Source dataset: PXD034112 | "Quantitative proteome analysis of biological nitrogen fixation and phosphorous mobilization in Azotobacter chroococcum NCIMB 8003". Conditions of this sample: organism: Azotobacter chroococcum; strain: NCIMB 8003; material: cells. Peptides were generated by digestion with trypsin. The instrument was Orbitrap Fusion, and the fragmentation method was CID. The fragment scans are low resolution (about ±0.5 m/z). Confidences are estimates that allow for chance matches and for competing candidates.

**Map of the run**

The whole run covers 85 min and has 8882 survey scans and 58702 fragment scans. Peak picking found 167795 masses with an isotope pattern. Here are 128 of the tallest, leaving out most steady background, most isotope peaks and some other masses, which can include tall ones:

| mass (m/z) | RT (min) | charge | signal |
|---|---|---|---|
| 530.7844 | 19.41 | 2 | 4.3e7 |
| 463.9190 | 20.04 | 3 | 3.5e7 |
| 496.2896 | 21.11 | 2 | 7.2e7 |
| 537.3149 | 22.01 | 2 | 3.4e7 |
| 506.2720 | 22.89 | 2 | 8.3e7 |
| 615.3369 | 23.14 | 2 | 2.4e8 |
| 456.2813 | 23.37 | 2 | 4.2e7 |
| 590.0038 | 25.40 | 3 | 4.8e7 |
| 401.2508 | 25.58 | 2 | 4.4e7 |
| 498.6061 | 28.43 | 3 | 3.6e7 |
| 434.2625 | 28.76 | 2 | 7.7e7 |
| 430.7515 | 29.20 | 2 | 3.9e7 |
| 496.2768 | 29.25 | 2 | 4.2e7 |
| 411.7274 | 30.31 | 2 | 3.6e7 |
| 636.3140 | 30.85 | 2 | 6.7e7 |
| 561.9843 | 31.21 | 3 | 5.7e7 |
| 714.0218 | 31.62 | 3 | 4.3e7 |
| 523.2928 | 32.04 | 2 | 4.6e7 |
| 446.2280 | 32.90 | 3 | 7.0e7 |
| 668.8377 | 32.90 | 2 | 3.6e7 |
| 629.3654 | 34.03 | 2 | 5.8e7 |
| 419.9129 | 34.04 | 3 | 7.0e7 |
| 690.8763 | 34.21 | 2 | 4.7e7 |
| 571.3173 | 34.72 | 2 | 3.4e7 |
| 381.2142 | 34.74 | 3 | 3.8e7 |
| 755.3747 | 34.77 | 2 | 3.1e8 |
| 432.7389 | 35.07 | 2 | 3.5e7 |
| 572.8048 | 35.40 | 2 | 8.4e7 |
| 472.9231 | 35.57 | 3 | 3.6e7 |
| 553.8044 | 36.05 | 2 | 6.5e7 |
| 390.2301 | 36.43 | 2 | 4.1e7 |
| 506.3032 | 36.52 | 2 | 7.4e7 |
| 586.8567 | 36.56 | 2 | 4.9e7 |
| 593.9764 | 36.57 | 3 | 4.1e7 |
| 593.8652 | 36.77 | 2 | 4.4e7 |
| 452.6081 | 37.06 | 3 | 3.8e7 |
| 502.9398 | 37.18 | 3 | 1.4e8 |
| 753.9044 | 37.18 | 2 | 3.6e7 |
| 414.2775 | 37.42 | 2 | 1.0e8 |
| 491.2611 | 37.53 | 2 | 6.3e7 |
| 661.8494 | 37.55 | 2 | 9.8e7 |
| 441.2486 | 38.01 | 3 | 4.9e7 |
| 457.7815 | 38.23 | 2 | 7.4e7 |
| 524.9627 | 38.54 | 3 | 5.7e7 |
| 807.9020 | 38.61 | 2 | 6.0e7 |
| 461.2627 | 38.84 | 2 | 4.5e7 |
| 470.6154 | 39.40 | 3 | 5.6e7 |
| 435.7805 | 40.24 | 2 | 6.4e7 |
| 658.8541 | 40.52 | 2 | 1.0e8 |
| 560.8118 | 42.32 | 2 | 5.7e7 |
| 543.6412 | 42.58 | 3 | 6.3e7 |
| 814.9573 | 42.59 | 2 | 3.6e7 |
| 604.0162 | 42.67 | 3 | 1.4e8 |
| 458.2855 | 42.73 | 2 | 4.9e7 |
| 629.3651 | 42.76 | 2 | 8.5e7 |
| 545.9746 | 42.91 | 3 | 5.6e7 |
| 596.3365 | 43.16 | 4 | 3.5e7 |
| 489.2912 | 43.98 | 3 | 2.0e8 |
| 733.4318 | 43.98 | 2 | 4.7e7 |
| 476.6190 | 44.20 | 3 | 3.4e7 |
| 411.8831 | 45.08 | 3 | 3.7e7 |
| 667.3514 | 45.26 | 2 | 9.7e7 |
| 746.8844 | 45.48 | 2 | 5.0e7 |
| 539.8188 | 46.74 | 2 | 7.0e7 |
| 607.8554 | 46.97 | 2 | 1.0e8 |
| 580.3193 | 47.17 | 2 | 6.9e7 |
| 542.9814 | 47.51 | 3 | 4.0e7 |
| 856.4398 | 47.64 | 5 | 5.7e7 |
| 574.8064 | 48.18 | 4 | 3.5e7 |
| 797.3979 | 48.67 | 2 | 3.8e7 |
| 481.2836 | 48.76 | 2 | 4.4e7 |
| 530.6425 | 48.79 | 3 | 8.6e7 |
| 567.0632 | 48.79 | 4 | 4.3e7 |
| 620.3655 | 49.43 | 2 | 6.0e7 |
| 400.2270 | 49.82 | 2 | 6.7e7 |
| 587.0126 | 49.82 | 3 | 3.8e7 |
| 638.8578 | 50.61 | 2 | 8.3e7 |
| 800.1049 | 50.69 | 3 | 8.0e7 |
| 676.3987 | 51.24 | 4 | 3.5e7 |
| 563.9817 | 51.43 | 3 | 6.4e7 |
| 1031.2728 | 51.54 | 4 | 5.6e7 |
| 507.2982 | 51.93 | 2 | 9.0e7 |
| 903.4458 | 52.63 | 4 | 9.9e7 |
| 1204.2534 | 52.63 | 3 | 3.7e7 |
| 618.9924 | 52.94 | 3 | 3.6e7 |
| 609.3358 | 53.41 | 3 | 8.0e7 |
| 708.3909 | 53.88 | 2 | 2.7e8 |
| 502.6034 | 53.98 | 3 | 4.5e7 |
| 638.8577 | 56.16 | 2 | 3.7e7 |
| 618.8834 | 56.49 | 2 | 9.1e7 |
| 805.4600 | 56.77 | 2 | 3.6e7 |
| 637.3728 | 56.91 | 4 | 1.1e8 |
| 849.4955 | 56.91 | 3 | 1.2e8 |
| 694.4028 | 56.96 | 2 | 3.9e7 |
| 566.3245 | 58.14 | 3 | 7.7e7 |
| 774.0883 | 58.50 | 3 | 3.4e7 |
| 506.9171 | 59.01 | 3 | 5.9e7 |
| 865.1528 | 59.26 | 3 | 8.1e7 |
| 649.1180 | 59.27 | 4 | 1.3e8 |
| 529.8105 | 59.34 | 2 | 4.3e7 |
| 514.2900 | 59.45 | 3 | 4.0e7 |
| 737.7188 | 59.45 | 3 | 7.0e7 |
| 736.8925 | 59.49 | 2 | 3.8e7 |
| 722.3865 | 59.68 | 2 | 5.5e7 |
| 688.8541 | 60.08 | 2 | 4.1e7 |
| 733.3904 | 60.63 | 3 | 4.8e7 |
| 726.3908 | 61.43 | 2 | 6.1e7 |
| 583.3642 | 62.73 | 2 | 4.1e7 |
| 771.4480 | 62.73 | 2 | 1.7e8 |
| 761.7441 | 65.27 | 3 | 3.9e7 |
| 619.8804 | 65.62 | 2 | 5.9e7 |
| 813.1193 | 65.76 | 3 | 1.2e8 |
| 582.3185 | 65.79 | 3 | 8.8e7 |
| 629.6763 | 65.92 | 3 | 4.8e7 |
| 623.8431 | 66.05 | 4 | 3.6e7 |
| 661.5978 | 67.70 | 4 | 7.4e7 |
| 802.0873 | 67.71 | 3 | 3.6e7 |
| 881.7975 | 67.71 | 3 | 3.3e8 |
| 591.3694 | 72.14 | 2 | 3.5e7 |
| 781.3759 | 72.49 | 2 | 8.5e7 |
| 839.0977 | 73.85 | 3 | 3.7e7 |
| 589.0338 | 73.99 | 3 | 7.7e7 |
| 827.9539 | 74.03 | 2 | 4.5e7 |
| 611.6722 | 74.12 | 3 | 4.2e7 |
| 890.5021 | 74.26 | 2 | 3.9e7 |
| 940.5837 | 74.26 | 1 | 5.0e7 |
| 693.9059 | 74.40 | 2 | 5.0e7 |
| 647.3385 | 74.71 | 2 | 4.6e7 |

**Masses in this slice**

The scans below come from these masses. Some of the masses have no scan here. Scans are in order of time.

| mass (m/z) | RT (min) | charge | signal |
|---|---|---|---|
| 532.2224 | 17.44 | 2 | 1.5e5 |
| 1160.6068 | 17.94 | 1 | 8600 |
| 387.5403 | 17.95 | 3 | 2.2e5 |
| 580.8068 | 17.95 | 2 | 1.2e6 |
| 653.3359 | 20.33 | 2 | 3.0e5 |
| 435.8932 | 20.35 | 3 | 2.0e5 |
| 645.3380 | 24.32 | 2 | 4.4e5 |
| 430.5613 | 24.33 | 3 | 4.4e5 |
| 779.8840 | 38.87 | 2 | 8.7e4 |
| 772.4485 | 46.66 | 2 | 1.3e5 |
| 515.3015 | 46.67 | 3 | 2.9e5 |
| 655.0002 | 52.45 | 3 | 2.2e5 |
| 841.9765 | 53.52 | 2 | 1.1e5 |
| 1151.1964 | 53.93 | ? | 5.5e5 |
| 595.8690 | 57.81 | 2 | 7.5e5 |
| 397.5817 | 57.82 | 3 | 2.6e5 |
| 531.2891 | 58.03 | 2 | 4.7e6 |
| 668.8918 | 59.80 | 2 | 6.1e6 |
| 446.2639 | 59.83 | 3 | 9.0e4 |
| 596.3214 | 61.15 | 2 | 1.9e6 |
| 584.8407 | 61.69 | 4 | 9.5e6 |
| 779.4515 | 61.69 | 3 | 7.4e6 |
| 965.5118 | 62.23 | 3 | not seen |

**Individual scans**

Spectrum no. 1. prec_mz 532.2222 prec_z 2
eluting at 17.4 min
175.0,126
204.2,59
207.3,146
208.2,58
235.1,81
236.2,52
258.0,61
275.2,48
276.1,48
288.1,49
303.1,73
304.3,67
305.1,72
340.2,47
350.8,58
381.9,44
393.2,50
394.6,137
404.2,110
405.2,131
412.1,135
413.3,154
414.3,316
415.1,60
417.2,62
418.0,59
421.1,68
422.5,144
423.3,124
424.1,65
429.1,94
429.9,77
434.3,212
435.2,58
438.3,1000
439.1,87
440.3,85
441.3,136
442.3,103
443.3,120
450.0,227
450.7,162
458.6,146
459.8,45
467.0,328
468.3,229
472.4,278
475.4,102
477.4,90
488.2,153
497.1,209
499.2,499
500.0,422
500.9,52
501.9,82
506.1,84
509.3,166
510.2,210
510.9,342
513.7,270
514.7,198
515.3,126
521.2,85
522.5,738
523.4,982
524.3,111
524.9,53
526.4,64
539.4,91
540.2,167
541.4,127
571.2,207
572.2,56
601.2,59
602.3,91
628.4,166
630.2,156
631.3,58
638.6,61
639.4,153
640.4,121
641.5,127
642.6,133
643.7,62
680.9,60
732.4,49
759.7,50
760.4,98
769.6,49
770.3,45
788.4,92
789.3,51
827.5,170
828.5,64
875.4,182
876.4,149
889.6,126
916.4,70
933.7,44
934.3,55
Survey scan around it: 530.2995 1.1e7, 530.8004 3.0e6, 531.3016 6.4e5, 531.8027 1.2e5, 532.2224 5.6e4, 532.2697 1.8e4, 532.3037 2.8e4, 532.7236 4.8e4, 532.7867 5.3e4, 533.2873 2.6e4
Putative peptide: GMSC(cam)GHC(cam)VR
Estimated confidence: 90%
Other contenders: none found
Ions assigned: y1 at 175.0, b3-H2O at 258.0, b3 at 276.1, y3-NH3 at 417.2, y3 at 434.3, y3 iso1 at 435.2, y7^2+ at 438.3, parent-H2O^2+ at 523.4, y4 at 571.2, y4 iso1 at 572.2, y5 at 628.4, b6 at 630.2, b6 iso1 at 631.3, y6 at 788.4, y6 iso1 at 789.3, y7 at 875.4

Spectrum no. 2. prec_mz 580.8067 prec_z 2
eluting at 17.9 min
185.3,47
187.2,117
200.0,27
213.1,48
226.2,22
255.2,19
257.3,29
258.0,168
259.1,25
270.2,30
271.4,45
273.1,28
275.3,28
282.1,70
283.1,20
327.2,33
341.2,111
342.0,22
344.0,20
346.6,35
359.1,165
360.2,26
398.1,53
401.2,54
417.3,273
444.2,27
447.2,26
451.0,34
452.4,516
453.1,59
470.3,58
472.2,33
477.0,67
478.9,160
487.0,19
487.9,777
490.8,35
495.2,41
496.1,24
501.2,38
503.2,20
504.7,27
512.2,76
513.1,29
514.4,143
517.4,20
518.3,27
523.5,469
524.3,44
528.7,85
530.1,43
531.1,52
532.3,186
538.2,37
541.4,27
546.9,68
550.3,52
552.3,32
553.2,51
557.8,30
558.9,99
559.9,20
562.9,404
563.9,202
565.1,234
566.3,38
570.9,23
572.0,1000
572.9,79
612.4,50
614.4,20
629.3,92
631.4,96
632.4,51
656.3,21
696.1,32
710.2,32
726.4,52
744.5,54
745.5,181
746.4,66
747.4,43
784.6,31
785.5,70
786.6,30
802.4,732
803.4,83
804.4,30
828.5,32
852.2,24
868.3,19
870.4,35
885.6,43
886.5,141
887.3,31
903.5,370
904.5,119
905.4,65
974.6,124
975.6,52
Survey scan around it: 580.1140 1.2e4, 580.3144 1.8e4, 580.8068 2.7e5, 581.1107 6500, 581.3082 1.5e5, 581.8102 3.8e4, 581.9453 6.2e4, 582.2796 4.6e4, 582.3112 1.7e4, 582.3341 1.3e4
Putative peptide: DAATGNVDAAKK
Estimated confidence: 99%
Other contenders: none found
Ions assigned: b2 at 187.2, b3 at 258.0, y2 at 275.3, b4-H2O at 341.2, b4 at 359.1, b4 iso1 at 360.2, y4 at 417.3, y9^2+ at 452.4, y10-H2O^2+ at 478.9, y10^2+ at 487.9, b6-H2O at 512.2, y11-H2O^2+ or y5-H2O at 514.4, y11^2+ at 523.5, y5 at 532.3, parent-H2O^2+ at 572.0, b7-NH3 at 612.4, y6-NH3 at 614.4, b7 at 629.3, y6 at 631.4, y6 iso1 at 632.4, b8-H2O at 726.4, y7 at 745.5, y7 iso1 at 746.4, y8-NH3 at 785.5, y8-NH3 iso1 at 786.6, y8 at 802.4, y8 iso1 at 803.4, y9-H2O at 885.6, b10 at 886.5, b10 iso1 at 887.3, y9 at 903.5, y9 iso1 at 904.5, y10 at 974.6, y10 iso1 at 975.6

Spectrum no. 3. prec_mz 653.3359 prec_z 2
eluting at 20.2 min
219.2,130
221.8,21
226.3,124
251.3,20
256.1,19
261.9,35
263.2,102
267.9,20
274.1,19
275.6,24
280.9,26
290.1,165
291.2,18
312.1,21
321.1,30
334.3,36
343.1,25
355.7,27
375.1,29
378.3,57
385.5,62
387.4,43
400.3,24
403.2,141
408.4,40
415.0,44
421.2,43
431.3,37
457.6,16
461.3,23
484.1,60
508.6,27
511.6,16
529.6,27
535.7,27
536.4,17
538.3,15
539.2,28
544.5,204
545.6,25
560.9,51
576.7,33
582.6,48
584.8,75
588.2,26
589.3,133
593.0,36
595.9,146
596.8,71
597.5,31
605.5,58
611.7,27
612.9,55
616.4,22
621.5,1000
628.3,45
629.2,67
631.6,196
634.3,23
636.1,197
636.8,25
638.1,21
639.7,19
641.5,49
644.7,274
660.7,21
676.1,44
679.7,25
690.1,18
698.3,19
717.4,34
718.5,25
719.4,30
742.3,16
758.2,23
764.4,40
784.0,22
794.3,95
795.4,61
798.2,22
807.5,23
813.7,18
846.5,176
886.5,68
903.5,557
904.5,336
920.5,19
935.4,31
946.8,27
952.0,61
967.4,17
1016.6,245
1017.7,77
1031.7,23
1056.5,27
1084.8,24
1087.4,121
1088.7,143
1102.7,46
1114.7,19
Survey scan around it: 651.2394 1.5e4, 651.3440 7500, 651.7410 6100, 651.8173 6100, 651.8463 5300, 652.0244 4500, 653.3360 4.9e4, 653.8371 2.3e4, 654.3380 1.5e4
Putative peptide: M(ox)AALGEENAKAGK
Estimated confidence: 99%
Other contenders: none found
Ions assigned: b2 at 219.2, b3 at 290.1, b4 or y4 at 403.2, y11^2+ at 544.5, b6 at 589.3, parent-H2O^2+ at 644.7, y7 at 717.4, y8 at 846.5, y9 at 903.5, y9 iso1 at 904.5, y10 at 1016.6, y10 iso1 at 1017.7, y11 at 1087.4

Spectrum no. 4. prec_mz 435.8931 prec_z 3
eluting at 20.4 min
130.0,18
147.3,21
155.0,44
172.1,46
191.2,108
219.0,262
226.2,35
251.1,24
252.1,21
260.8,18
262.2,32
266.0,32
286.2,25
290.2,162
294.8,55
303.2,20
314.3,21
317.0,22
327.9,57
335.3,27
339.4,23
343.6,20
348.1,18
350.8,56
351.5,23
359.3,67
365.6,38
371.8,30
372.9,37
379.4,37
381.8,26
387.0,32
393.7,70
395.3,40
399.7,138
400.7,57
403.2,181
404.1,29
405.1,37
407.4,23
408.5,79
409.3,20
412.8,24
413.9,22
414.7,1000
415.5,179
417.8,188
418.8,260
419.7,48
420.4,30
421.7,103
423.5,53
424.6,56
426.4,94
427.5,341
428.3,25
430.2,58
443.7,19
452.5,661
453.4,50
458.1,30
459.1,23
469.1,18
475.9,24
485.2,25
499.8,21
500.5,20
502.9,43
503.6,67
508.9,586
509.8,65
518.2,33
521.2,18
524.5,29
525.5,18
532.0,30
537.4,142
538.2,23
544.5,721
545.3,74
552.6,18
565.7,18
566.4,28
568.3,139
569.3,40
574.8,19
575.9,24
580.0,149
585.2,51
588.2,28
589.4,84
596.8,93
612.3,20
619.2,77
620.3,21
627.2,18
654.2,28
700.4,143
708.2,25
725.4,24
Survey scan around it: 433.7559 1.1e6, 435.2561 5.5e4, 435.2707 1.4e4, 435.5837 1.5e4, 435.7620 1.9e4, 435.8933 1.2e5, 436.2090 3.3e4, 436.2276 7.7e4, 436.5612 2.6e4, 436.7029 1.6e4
The same neutral mass as scan 3, in a different charge state and at about the same time. Shared peaks include scan 3's b2, b3, b6 and y11^2+.
Putative peptide: M(ox)AALGEENAKAGK
Estimated confidence: 99%
Other contenders: none found
Ions assigned: a2 at 191.2, b2 at 219.0, b3 at 290.2, y4 or b4 at 403.2, y9^2+ or b9^2+ at 452.5, y10^2+ at 508.9, y11^2+ at 544.5, y12^2+ at 580.0, b6 at 589.4, b7-H2O or y7-NH3 at 700.4

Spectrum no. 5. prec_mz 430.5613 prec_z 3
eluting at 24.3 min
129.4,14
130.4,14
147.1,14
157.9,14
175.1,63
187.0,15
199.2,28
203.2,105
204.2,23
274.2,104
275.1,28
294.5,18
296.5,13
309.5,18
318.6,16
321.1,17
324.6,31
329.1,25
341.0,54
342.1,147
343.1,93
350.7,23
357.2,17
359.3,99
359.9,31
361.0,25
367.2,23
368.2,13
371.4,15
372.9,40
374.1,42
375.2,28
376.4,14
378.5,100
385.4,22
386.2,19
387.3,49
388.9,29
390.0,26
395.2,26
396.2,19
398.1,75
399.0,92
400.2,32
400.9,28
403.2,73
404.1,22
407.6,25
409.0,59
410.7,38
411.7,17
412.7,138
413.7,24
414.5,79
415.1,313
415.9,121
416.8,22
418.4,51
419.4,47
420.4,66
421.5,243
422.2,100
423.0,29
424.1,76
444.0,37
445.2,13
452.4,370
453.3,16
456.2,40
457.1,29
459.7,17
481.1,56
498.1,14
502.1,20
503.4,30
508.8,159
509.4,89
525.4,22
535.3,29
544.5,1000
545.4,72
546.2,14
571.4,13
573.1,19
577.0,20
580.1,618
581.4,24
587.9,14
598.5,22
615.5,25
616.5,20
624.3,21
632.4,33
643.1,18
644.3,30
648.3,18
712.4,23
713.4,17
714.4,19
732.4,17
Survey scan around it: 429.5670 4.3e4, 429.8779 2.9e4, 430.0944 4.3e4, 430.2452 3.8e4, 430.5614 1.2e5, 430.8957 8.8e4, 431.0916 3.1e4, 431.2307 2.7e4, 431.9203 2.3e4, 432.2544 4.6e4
Compared with scan 3, the neutral mass is about 16.00 Da lighter. Shared peaks include that scan's y11^2+. Moved by the same mass: scan 3's b2 to 203.2, b3 to 274.2.
Putative peptide: MAALGEENAKAGK
Estimated confidence: 99%
Other contenders: none found
Ions assigned: b2 at 203.2, b3 at 274.2, y7^2+ or a4 at 359.3, b4 at 387.3, y8-H2O^2+ or y8-NH3^2+ at 415.1, y9^2+ at 452.4, y11^2+ at 544.5, y12^2+ at 580.1

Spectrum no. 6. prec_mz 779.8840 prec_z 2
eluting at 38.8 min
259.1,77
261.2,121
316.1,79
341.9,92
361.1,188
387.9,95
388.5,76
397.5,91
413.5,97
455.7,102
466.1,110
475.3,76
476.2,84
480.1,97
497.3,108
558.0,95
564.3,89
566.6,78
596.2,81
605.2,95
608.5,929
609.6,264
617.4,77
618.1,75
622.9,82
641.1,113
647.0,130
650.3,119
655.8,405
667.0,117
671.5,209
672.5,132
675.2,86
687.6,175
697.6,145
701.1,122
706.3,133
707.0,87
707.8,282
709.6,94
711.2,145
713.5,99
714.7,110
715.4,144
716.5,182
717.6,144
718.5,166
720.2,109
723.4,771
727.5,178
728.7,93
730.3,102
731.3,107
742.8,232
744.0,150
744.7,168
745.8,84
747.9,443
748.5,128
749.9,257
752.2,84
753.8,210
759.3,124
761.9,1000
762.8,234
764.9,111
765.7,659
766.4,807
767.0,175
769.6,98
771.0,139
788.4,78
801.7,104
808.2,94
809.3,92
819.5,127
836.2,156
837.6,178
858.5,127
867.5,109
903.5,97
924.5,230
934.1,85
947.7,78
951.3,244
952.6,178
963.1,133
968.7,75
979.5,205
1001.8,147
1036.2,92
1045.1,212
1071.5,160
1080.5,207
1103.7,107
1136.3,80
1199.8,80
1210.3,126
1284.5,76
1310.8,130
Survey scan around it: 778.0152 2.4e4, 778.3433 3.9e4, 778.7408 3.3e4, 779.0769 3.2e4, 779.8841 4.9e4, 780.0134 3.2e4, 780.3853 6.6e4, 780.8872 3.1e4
Putative peptide: FTTEEDIDYAARK
Estimated confidence: 50%
Other contenders: FTTEEEVDYAARK 50%
Ions assigned, taking the likeliest candidate: y5 at 608.5, y5 iso1 at 609.6, y11^2+ at 655.8, y6 at 723.4, parent-H2O^2+ at 771.0, b8 or y8 at 951.3, y9 at 1080.5, y11 at 1310.8

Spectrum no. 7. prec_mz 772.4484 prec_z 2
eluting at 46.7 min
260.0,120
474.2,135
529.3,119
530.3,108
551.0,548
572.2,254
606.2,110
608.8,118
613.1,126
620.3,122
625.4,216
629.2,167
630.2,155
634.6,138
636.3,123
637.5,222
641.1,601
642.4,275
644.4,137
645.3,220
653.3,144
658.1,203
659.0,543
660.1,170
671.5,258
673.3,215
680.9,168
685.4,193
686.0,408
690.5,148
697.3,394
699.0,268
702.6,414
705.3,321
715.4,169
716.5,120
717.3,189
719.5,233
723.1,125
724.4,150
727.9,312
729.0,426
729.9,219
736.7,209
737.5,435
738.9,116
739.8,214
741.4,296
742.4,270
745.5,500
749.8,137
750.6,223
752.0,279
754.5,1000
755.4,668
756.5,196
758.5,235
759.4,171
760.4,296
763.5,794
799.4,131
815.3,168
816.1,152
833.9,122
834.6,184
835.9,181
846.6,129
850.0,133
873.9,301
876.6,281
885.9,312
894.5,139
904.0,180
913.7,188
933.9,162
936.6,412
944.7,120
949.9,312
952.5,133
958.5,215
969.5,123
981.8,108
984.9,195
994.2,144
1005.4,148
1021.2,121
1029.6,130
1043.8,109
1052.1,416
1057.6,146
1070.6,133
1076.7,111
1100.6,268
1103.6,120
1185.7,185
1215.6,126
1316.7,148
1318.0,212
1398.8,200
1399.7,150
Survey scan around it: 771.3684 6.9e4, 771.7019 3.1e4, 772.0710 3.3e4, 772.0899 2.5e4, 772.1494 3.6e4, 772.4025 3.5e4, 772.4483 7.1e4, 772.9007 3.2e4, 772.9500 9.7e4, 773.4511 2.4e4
Putative peptide: VQTDGGLKTGLDVIK
Estimated confidence: 99%
Other contenders: none found
Ions assigned: y2 at 260.0, y4 at 474.2, y11^2+ at 551.0, y6 at 644.4, b7-H2O at 653.3, y13^2+ at 659.0, y14^2+ at 723.1, y7 at 745.5, parent-H2O^2+ at 763.5, b8 at 799.4, y10 at 1043.8, b11 at 1070.6, y11 at 1100.6, b12 at 1185.7, y12 at 1215.6, y13 at 1316.7

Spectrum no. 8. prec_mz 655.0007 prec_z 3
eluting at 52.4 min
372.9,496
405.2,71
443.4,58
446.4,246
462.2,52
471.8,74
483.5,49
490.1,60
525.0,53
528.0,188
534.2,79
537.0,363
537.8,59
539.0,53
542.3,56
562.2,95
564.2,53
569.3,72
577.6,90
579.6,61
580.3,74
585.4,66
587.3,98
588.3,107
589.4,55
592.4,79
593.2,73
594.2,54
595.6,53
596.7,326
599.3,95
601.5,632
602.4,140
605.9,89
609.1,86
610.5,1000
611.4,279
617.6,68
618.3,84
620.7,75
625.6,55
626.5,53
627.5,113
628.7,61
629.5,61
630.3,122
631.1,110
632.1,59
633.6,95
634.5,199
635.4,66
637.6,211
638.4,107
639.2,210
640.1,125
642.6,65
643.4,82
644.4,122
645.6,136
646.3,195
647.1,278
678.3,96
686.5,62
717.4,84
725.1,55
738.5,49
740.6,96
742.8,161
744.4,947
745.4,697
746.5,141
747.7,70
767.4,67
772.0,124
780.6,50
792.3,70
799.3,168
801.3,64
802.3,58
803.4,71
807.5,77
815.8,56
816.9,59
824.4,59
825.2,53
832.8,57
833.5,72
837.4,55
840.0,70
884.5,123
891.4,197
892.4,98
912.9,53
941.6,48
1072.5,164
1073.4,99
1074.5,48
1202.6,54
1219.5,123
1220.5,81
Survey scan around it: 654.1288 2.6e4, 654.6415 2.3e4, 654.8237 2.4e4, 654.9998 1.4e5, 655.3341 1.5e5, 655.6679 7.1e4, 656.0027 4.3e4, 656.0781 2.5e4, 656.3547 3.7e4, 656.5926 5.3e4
Putative peptide: ADIERTPGTMFPLESNGK
Estimated confidence: 99%
Other contenders: none found
Ions assigned: y7^2+ at 372.9, y4 at 405.2, y8^2+ at 446.4, y5 at 534.2, b10^2+ at 537.0, y10^2+ at 562.2, b11-H2O^2+ at 601.5, b11^2+ at 610.5, y6-NH3 or y12-H2O^2+ at 630.3, y12^2+ at 639.2, y7 at 744.4, y8 at 891.4, y8 iso1 at 892.4, b10 at 1072.5, b10 iso1 at 1073.4, b11 at 1219.5, b11 iso1 at 1220.5

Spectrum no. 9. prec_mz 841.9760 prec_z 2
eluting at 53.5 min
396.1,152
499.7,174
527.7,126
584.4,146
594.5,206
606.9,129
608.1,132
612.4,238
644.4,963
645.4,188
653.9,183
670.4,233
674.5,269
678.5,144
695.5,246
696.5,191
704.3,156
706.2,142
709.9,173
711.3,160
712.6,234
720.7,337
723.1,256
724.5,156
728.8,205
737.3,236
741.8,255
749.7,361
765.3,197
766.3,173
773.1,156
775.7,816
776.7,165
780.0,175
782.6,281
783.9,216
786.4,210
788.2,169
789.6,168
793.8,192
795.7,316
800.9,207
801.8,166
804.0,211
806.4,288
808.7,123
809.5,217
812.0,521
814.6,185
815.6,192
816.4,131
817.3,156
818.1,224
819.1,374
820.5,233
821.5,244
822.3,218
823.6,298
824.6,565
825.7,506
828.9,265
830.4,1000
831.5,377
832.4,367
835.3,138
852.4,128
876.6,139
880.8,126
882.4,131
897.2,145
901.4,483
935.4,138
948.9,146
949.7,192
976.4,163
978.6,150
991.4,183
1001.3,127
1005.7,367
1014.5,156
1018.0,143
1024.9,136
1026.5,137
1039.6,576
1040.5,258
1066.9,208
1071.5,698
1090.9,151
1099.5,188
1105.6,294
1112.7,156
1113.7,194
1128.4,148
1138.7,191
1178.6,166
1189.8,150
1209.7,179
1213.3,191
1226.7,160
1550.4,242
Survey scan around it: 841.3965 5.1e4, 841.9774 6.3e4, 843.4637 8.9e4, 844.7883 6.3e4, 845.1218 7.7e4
Putative peptide: IKQEIGIAWPGSEVR
Estimated confidence: 75%
Other contenders: none found
Ions assigned: a5 at 584.4, b5 at 612.4, y6 at 644.4, y6 iso1 at 645.4, y7 at 830.4, y7 iso1 at 831.5, y8 at 901.4, y9 at 1014.5, b9 at 1039.6, b9 iso1 at 1040.5, y10 at 1071.5

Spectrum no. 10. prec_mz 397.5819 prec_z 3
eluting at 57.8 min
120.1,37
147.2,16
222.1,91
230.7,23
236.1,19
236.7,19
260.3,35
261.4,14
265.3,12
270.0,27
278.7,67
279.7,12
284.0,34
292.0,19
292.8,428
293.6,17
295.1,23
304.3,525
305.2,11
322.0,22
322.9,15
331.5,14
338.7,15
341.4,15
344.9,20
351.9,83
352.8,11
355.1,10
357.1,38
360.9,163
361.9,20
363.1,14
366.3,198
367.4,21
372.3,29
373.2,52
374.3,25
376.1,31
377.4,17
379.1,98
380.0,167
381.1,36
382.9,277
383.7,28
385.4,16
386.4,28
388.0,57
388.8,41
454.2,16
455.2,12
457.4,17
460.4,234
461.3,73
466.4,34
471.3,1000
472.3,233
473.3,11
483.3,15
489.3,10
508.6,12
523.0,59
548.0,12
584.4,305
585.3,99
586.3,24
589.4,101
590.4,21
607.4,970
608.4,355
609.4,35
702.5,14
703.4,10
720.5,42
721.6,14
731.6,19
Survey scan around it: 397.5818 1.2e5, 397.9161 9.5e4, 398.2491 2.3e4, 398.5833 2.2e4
Putative peptide: KQDVIFSLLK
Estimated confidence: 99%
Other contenders: none found
Ions assigned: imm F at 120.1, y4^2+ at 230.7, y2 at 260.3, b5^2+ at 292.8, y5^2+ at 304.3, y6-H2O^2+ at 351.9, y6^2+ at 360.9, b6^2+ at 366.3, b3 at 372.3, y3 at 373.2, y4 at 460.4, y4 iso1 at 461.3, b8^2+ at 466.4, b4 at 471.3, b4 iso1 at 472.3, b5 at 584.4, b5 iso1 at 585.3, y5-H2O at 589.4, y5 at 607.4, y5 iso1 at 608.4, y6 at 720.5, y6 iso1 at 721.6

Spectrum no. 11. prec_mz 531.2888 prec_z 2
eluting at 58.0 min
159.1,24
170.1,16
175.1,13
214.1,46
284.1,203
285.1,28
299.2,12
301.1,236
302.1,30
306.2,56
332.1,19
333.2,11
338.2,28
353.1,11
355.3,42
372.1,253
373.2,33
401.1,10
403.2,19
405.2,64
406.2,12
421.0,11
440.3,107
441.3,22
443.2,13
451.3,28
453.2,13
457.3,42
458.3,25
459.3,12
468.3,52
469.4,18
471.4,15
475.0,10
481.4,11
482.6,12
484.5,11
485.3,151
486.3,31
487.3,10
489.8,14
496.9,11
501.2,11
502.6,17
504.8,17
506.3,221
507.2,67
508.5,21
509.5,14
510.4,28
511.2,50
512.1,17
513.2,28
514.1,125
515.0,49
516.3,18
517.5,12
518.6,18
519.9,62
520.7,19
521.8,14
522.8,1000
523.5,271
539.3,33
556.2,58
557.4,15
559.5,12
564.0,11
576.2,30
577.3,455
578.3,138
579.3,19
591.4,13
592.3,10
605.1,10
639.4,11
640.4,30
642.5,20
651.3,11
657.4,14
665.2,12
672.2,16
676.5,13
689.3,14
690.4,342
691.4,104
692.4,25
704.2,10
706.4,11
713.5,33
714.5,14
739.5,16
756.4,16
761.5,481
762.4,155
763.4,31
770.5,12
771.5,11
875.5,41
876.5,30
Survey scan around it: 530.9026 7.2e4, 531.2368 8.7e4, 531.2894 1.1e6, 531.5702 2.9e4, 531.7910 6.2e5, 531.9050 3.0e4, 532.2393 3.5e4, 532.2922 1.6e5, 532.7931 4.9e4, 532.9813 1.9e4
Putative peptide: WNALATVMR
Estimated confidence: 99%
Other contenders: none found
Ions assigned: b2-NH3 at 284.1, b2 at 301.1, y2 at 306.2, b3-NH3 at 355.3, b3 at 372.1, b3 iso1 at 373.2, y3 at 405.2, y3 iso1 at 406.2, a4 at 457.3, b4-NH3 at 468.3, b4-NH3 iso1 at 469.4, b4 at 485.3, b4 iso1 at 486.3, y4 at 506.3, y4 iso1 at 507.2, parent-H2O^2+ at 522.8, b5-NH3 at 539.3, b5 at 556.2, b5 iso1 at 557.4, y5 at 577.3, y5 iso1 at 578.3, y6 at 690.4, y6 iso1 at 691.4, y7 at 761.5, y7 iso1 at 762.4, y8 at 875.5

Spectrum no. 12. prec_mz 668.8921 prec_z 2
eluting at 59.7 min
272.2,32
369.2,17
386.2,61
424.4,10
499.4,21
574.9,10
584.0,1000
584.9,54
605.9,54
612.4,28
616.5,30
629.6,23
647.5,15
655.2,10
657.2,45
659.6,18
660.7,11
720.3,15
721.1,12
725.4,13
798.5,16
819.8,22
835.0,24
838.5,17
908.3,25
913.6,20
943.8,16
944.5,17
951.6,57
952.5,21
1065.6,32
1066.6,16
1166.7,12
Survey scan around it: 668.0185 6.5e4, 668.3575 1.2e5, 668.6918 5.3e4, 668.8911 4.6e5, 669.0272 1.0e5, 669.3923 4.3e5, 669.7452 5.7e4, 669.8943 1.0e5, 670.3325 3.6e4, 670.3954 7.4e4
Putative peptide: AVPGVDSVLLNPR
Estimated confidence: 99%
Other contenders: none found
Ions assigned: y2 at 272.2, y3 at 386.2, y4 at 499.4, y11^2+ at 584.0, y5 at 612.4, b8 at 725.4, b9 at 838.5, y8 at 913.6, b10 at 951.6, b10 iso1 at 952.5, b11 at 1065.6, b11 iso1 at 1066.6

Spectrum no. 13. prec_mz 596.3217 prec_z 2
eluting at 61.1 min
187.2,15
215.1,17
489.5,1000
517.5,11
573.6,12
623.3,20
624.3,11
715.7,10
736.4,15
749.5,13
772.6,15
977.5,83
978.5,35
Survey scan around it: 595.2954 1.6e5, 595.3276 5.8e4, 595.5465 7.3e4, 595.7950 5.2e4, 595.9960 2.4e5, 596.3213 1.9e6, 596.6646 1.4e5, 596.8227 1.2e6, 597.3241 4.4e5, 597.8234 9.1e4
Putative peptide: TLPMFNEALR
Estimated confidence: 60%
Other contenders: none found
Ions assigned: a2 at 187.2, b2 at 215.1, y8^2+ at 489.5, y8 at 977.5, y8 iso1 at 978.5

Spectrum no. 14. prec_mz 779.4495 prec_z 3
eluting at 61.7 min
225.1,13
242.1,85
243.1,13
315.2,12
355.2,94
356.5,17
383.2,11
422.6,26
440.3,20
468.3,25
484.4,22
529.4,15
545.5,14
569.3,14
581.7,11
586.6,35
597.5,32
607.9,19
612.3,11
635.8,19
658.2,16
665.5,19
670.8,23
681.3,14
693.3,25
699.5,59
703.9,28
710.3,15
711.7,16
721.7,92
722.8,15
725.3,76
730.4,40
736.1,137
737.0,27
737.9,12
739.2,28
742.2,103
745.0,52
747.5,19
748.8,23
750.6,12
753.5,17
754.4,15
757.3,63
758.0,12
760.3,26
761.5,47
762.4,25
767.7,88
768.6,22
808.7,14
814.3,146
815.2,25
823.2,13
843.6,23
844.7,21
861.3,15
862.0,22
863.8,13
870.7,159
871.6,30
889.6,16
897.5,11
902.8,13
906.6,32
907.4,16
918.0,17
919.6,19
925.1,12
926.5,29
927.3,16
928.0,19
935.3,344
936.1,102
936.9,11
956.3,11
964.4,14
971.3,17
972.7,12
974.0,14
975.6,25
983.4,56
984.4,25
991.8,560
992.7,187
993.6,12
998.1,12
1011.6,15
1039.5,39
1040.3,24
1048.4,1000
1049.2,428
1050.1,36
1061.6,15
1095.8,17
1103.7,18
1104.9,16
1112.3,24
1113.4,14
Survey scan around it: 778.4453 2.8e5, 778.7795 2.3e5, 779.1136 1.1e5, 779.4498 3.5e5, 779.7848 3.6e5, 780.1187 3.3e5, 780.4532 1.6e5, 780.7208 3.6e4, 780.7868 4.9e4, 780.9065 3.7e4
Putative peptide: IQIIELNAGNVGRDANELLRK
Estimated confidence: 99%
Other contenders: none found
Ions assigned: b2 at 242.1, b3 at 355.2, b4 at 468.3, y10^2+ at 586.6, b5 at 597.5, y13^2+ at 721.7, y20-H2O^3+ or y20-NH3^3+ at 736.1, y20^3+ at 742.2, y15^2+ at 814.3, y7 at 843.6, y16^2+ at 870.7, y17^2+ at 935.3, y18^2+ at 991.8, y19^2+ at 1048.4, y20^2+ at 1112.3

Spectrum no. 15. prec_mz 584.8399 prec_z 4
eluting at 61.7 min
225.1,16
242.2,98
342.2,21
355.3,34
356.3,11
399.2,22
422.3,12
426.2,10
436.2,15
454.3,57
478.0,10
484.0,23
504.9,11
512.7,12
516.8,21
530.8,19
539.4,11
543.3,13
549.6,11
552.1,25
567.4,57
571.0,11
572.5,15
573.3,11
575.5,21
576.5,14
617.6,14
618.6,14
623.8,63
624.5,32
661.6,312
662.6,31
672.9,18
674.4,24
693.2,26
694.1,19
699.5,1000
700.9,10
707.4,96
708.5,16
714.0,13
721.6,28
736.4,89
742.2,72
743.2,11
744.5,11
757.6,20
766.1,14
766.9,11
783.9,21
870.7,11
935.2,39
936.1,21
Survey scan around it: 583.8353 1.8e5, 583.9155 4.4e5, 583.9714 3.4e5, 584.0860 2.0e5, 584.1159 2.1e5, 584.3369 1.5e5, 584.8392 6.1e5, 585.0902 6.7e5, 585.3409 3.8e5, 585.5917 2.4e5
Same neutral mass as scan 14, at another charge and at about the same time. Shared peaks include that scan's b2, b3, y13^2+ and y17^2+.
Putative peptide: IQIIELNAGNVGRDANELLRK
Estimated confidence: 99%
Other contenders: none found
Ions assigned: b2 at 242.2, b3 at 355.3, b3 iso1 at 356.3, y3-NH3 at 399.2, y17^3+ at 623.8, y18^3+ at 661.6, y19^3+ at 699.5, y13^2+ at 721.6, y17^2+ at 935.2

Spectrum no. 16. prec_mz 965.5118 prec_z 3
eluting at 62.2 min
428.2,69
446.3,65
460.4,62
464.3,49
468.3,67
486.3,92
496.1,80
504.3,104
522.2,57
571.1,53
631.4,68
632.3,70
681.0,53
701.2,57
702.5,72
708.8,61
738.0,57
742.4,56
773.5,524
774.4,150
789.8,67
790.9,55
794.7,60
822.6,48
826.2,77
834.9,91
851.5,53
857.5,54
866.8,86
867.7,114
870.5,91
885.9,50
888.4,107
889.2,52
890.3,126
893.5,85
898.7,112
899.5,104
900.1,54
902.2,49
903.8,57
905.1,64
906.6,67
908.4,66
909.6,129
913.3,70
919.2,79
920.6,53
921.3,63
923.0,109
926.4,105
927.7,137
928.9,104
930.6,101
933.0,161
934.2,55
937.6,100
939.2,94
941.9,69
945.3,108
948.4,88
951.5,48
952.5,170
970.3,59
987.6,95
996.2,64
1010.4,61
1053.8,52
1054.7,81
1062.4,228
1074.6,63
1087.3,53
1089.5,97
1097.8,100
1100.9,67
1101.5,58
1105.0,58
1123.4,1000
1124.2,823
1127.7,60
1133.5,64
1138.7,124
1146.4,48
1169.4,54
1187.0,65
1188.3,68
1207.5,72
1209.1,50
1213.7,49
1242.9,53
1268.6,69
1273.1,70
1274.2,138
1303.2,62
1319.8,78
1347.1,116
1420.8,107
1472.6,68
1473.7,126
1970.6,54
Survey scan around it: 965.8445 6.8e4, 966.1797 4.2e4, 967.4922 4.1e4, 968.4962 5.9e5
Putative peptide: TTFTAKPETVQRDWFVVDAAGQTLGR
Estimated confidence: 99%
Other contenders: none found
Ions assigned: y4 at 446.3, b5-H2O at 504.3, b5 at 522.2, y6 at 631.4, b6-H2O at 632.3, b12^2+ at 681.0, y7 at 702.5, y8 at 773.5, y8 iso1 at 774.4, y9-H2O at 870.5, y9 at 888.4, y9 iso1 at 889.2, b15^2+ at 905.1, y10 at 987.6, y19^2+ at 1074.6, y20^2+ at 1123.4, y23^2+ at 1273.1, y24^2+ at 1347.1

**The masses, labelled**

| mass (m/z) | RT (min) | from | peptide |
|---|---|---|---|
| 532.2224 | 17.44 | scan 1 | GMSC(cam)GHC(cam)VR |
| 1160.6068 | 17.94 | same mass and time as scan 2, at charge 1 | DAATGNVDAAKK |
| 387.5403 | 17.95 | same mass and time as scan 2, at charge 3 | DAATGNVDAAKK |
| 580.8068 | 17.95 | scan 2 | DAATGNVDAAKK |
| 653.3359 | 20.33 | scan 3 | M(ox)AALGEENAKAGK |
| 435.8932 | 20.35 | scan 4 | M(ox)AALGEENAKAGK |
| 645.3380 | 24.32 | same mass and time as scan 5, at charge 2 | MAALGEENAKAGK |
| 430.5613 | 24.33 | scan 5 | MAALGEENAKAGK |
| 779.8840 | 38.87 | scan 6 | FTTEEDIDYAARK (only a guess) |
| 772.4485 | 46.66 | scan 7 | VQTDGGLKTGLDVIK |
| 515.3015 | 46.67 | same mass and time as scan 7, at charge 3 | VQTDGGLKTGLDVIK |
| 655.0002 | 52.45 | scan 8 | ADIERTPGTMFPLESNGK |
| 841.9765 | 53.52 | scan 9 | IKQEIGIAWPGSEVR (uncertain) |
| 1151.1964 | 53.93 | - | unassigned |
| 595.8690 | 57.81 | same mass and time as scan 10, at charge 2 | KQDVIFSLLK |
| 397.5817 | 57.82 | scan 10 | KQDVIFSLLK |
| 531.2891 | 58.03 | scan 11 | WNALATVMR |
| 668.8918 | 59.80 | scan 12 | AVPGVDSVLLNPR |
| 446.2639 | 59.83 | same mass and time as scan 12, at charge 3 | AVPGVDSVLLNPR |
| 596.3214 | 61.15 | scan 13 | TLPMFNEALR (uncertain) |
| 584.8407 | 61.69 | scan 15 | IQIIELNAGNVGRDANELLRK |
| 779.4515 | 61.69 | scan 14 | IQIIELNAGNVGRDANELLRK |
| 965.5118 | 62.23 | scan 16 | TTFTAKPETVQRDWFVVDAAGQTLGR |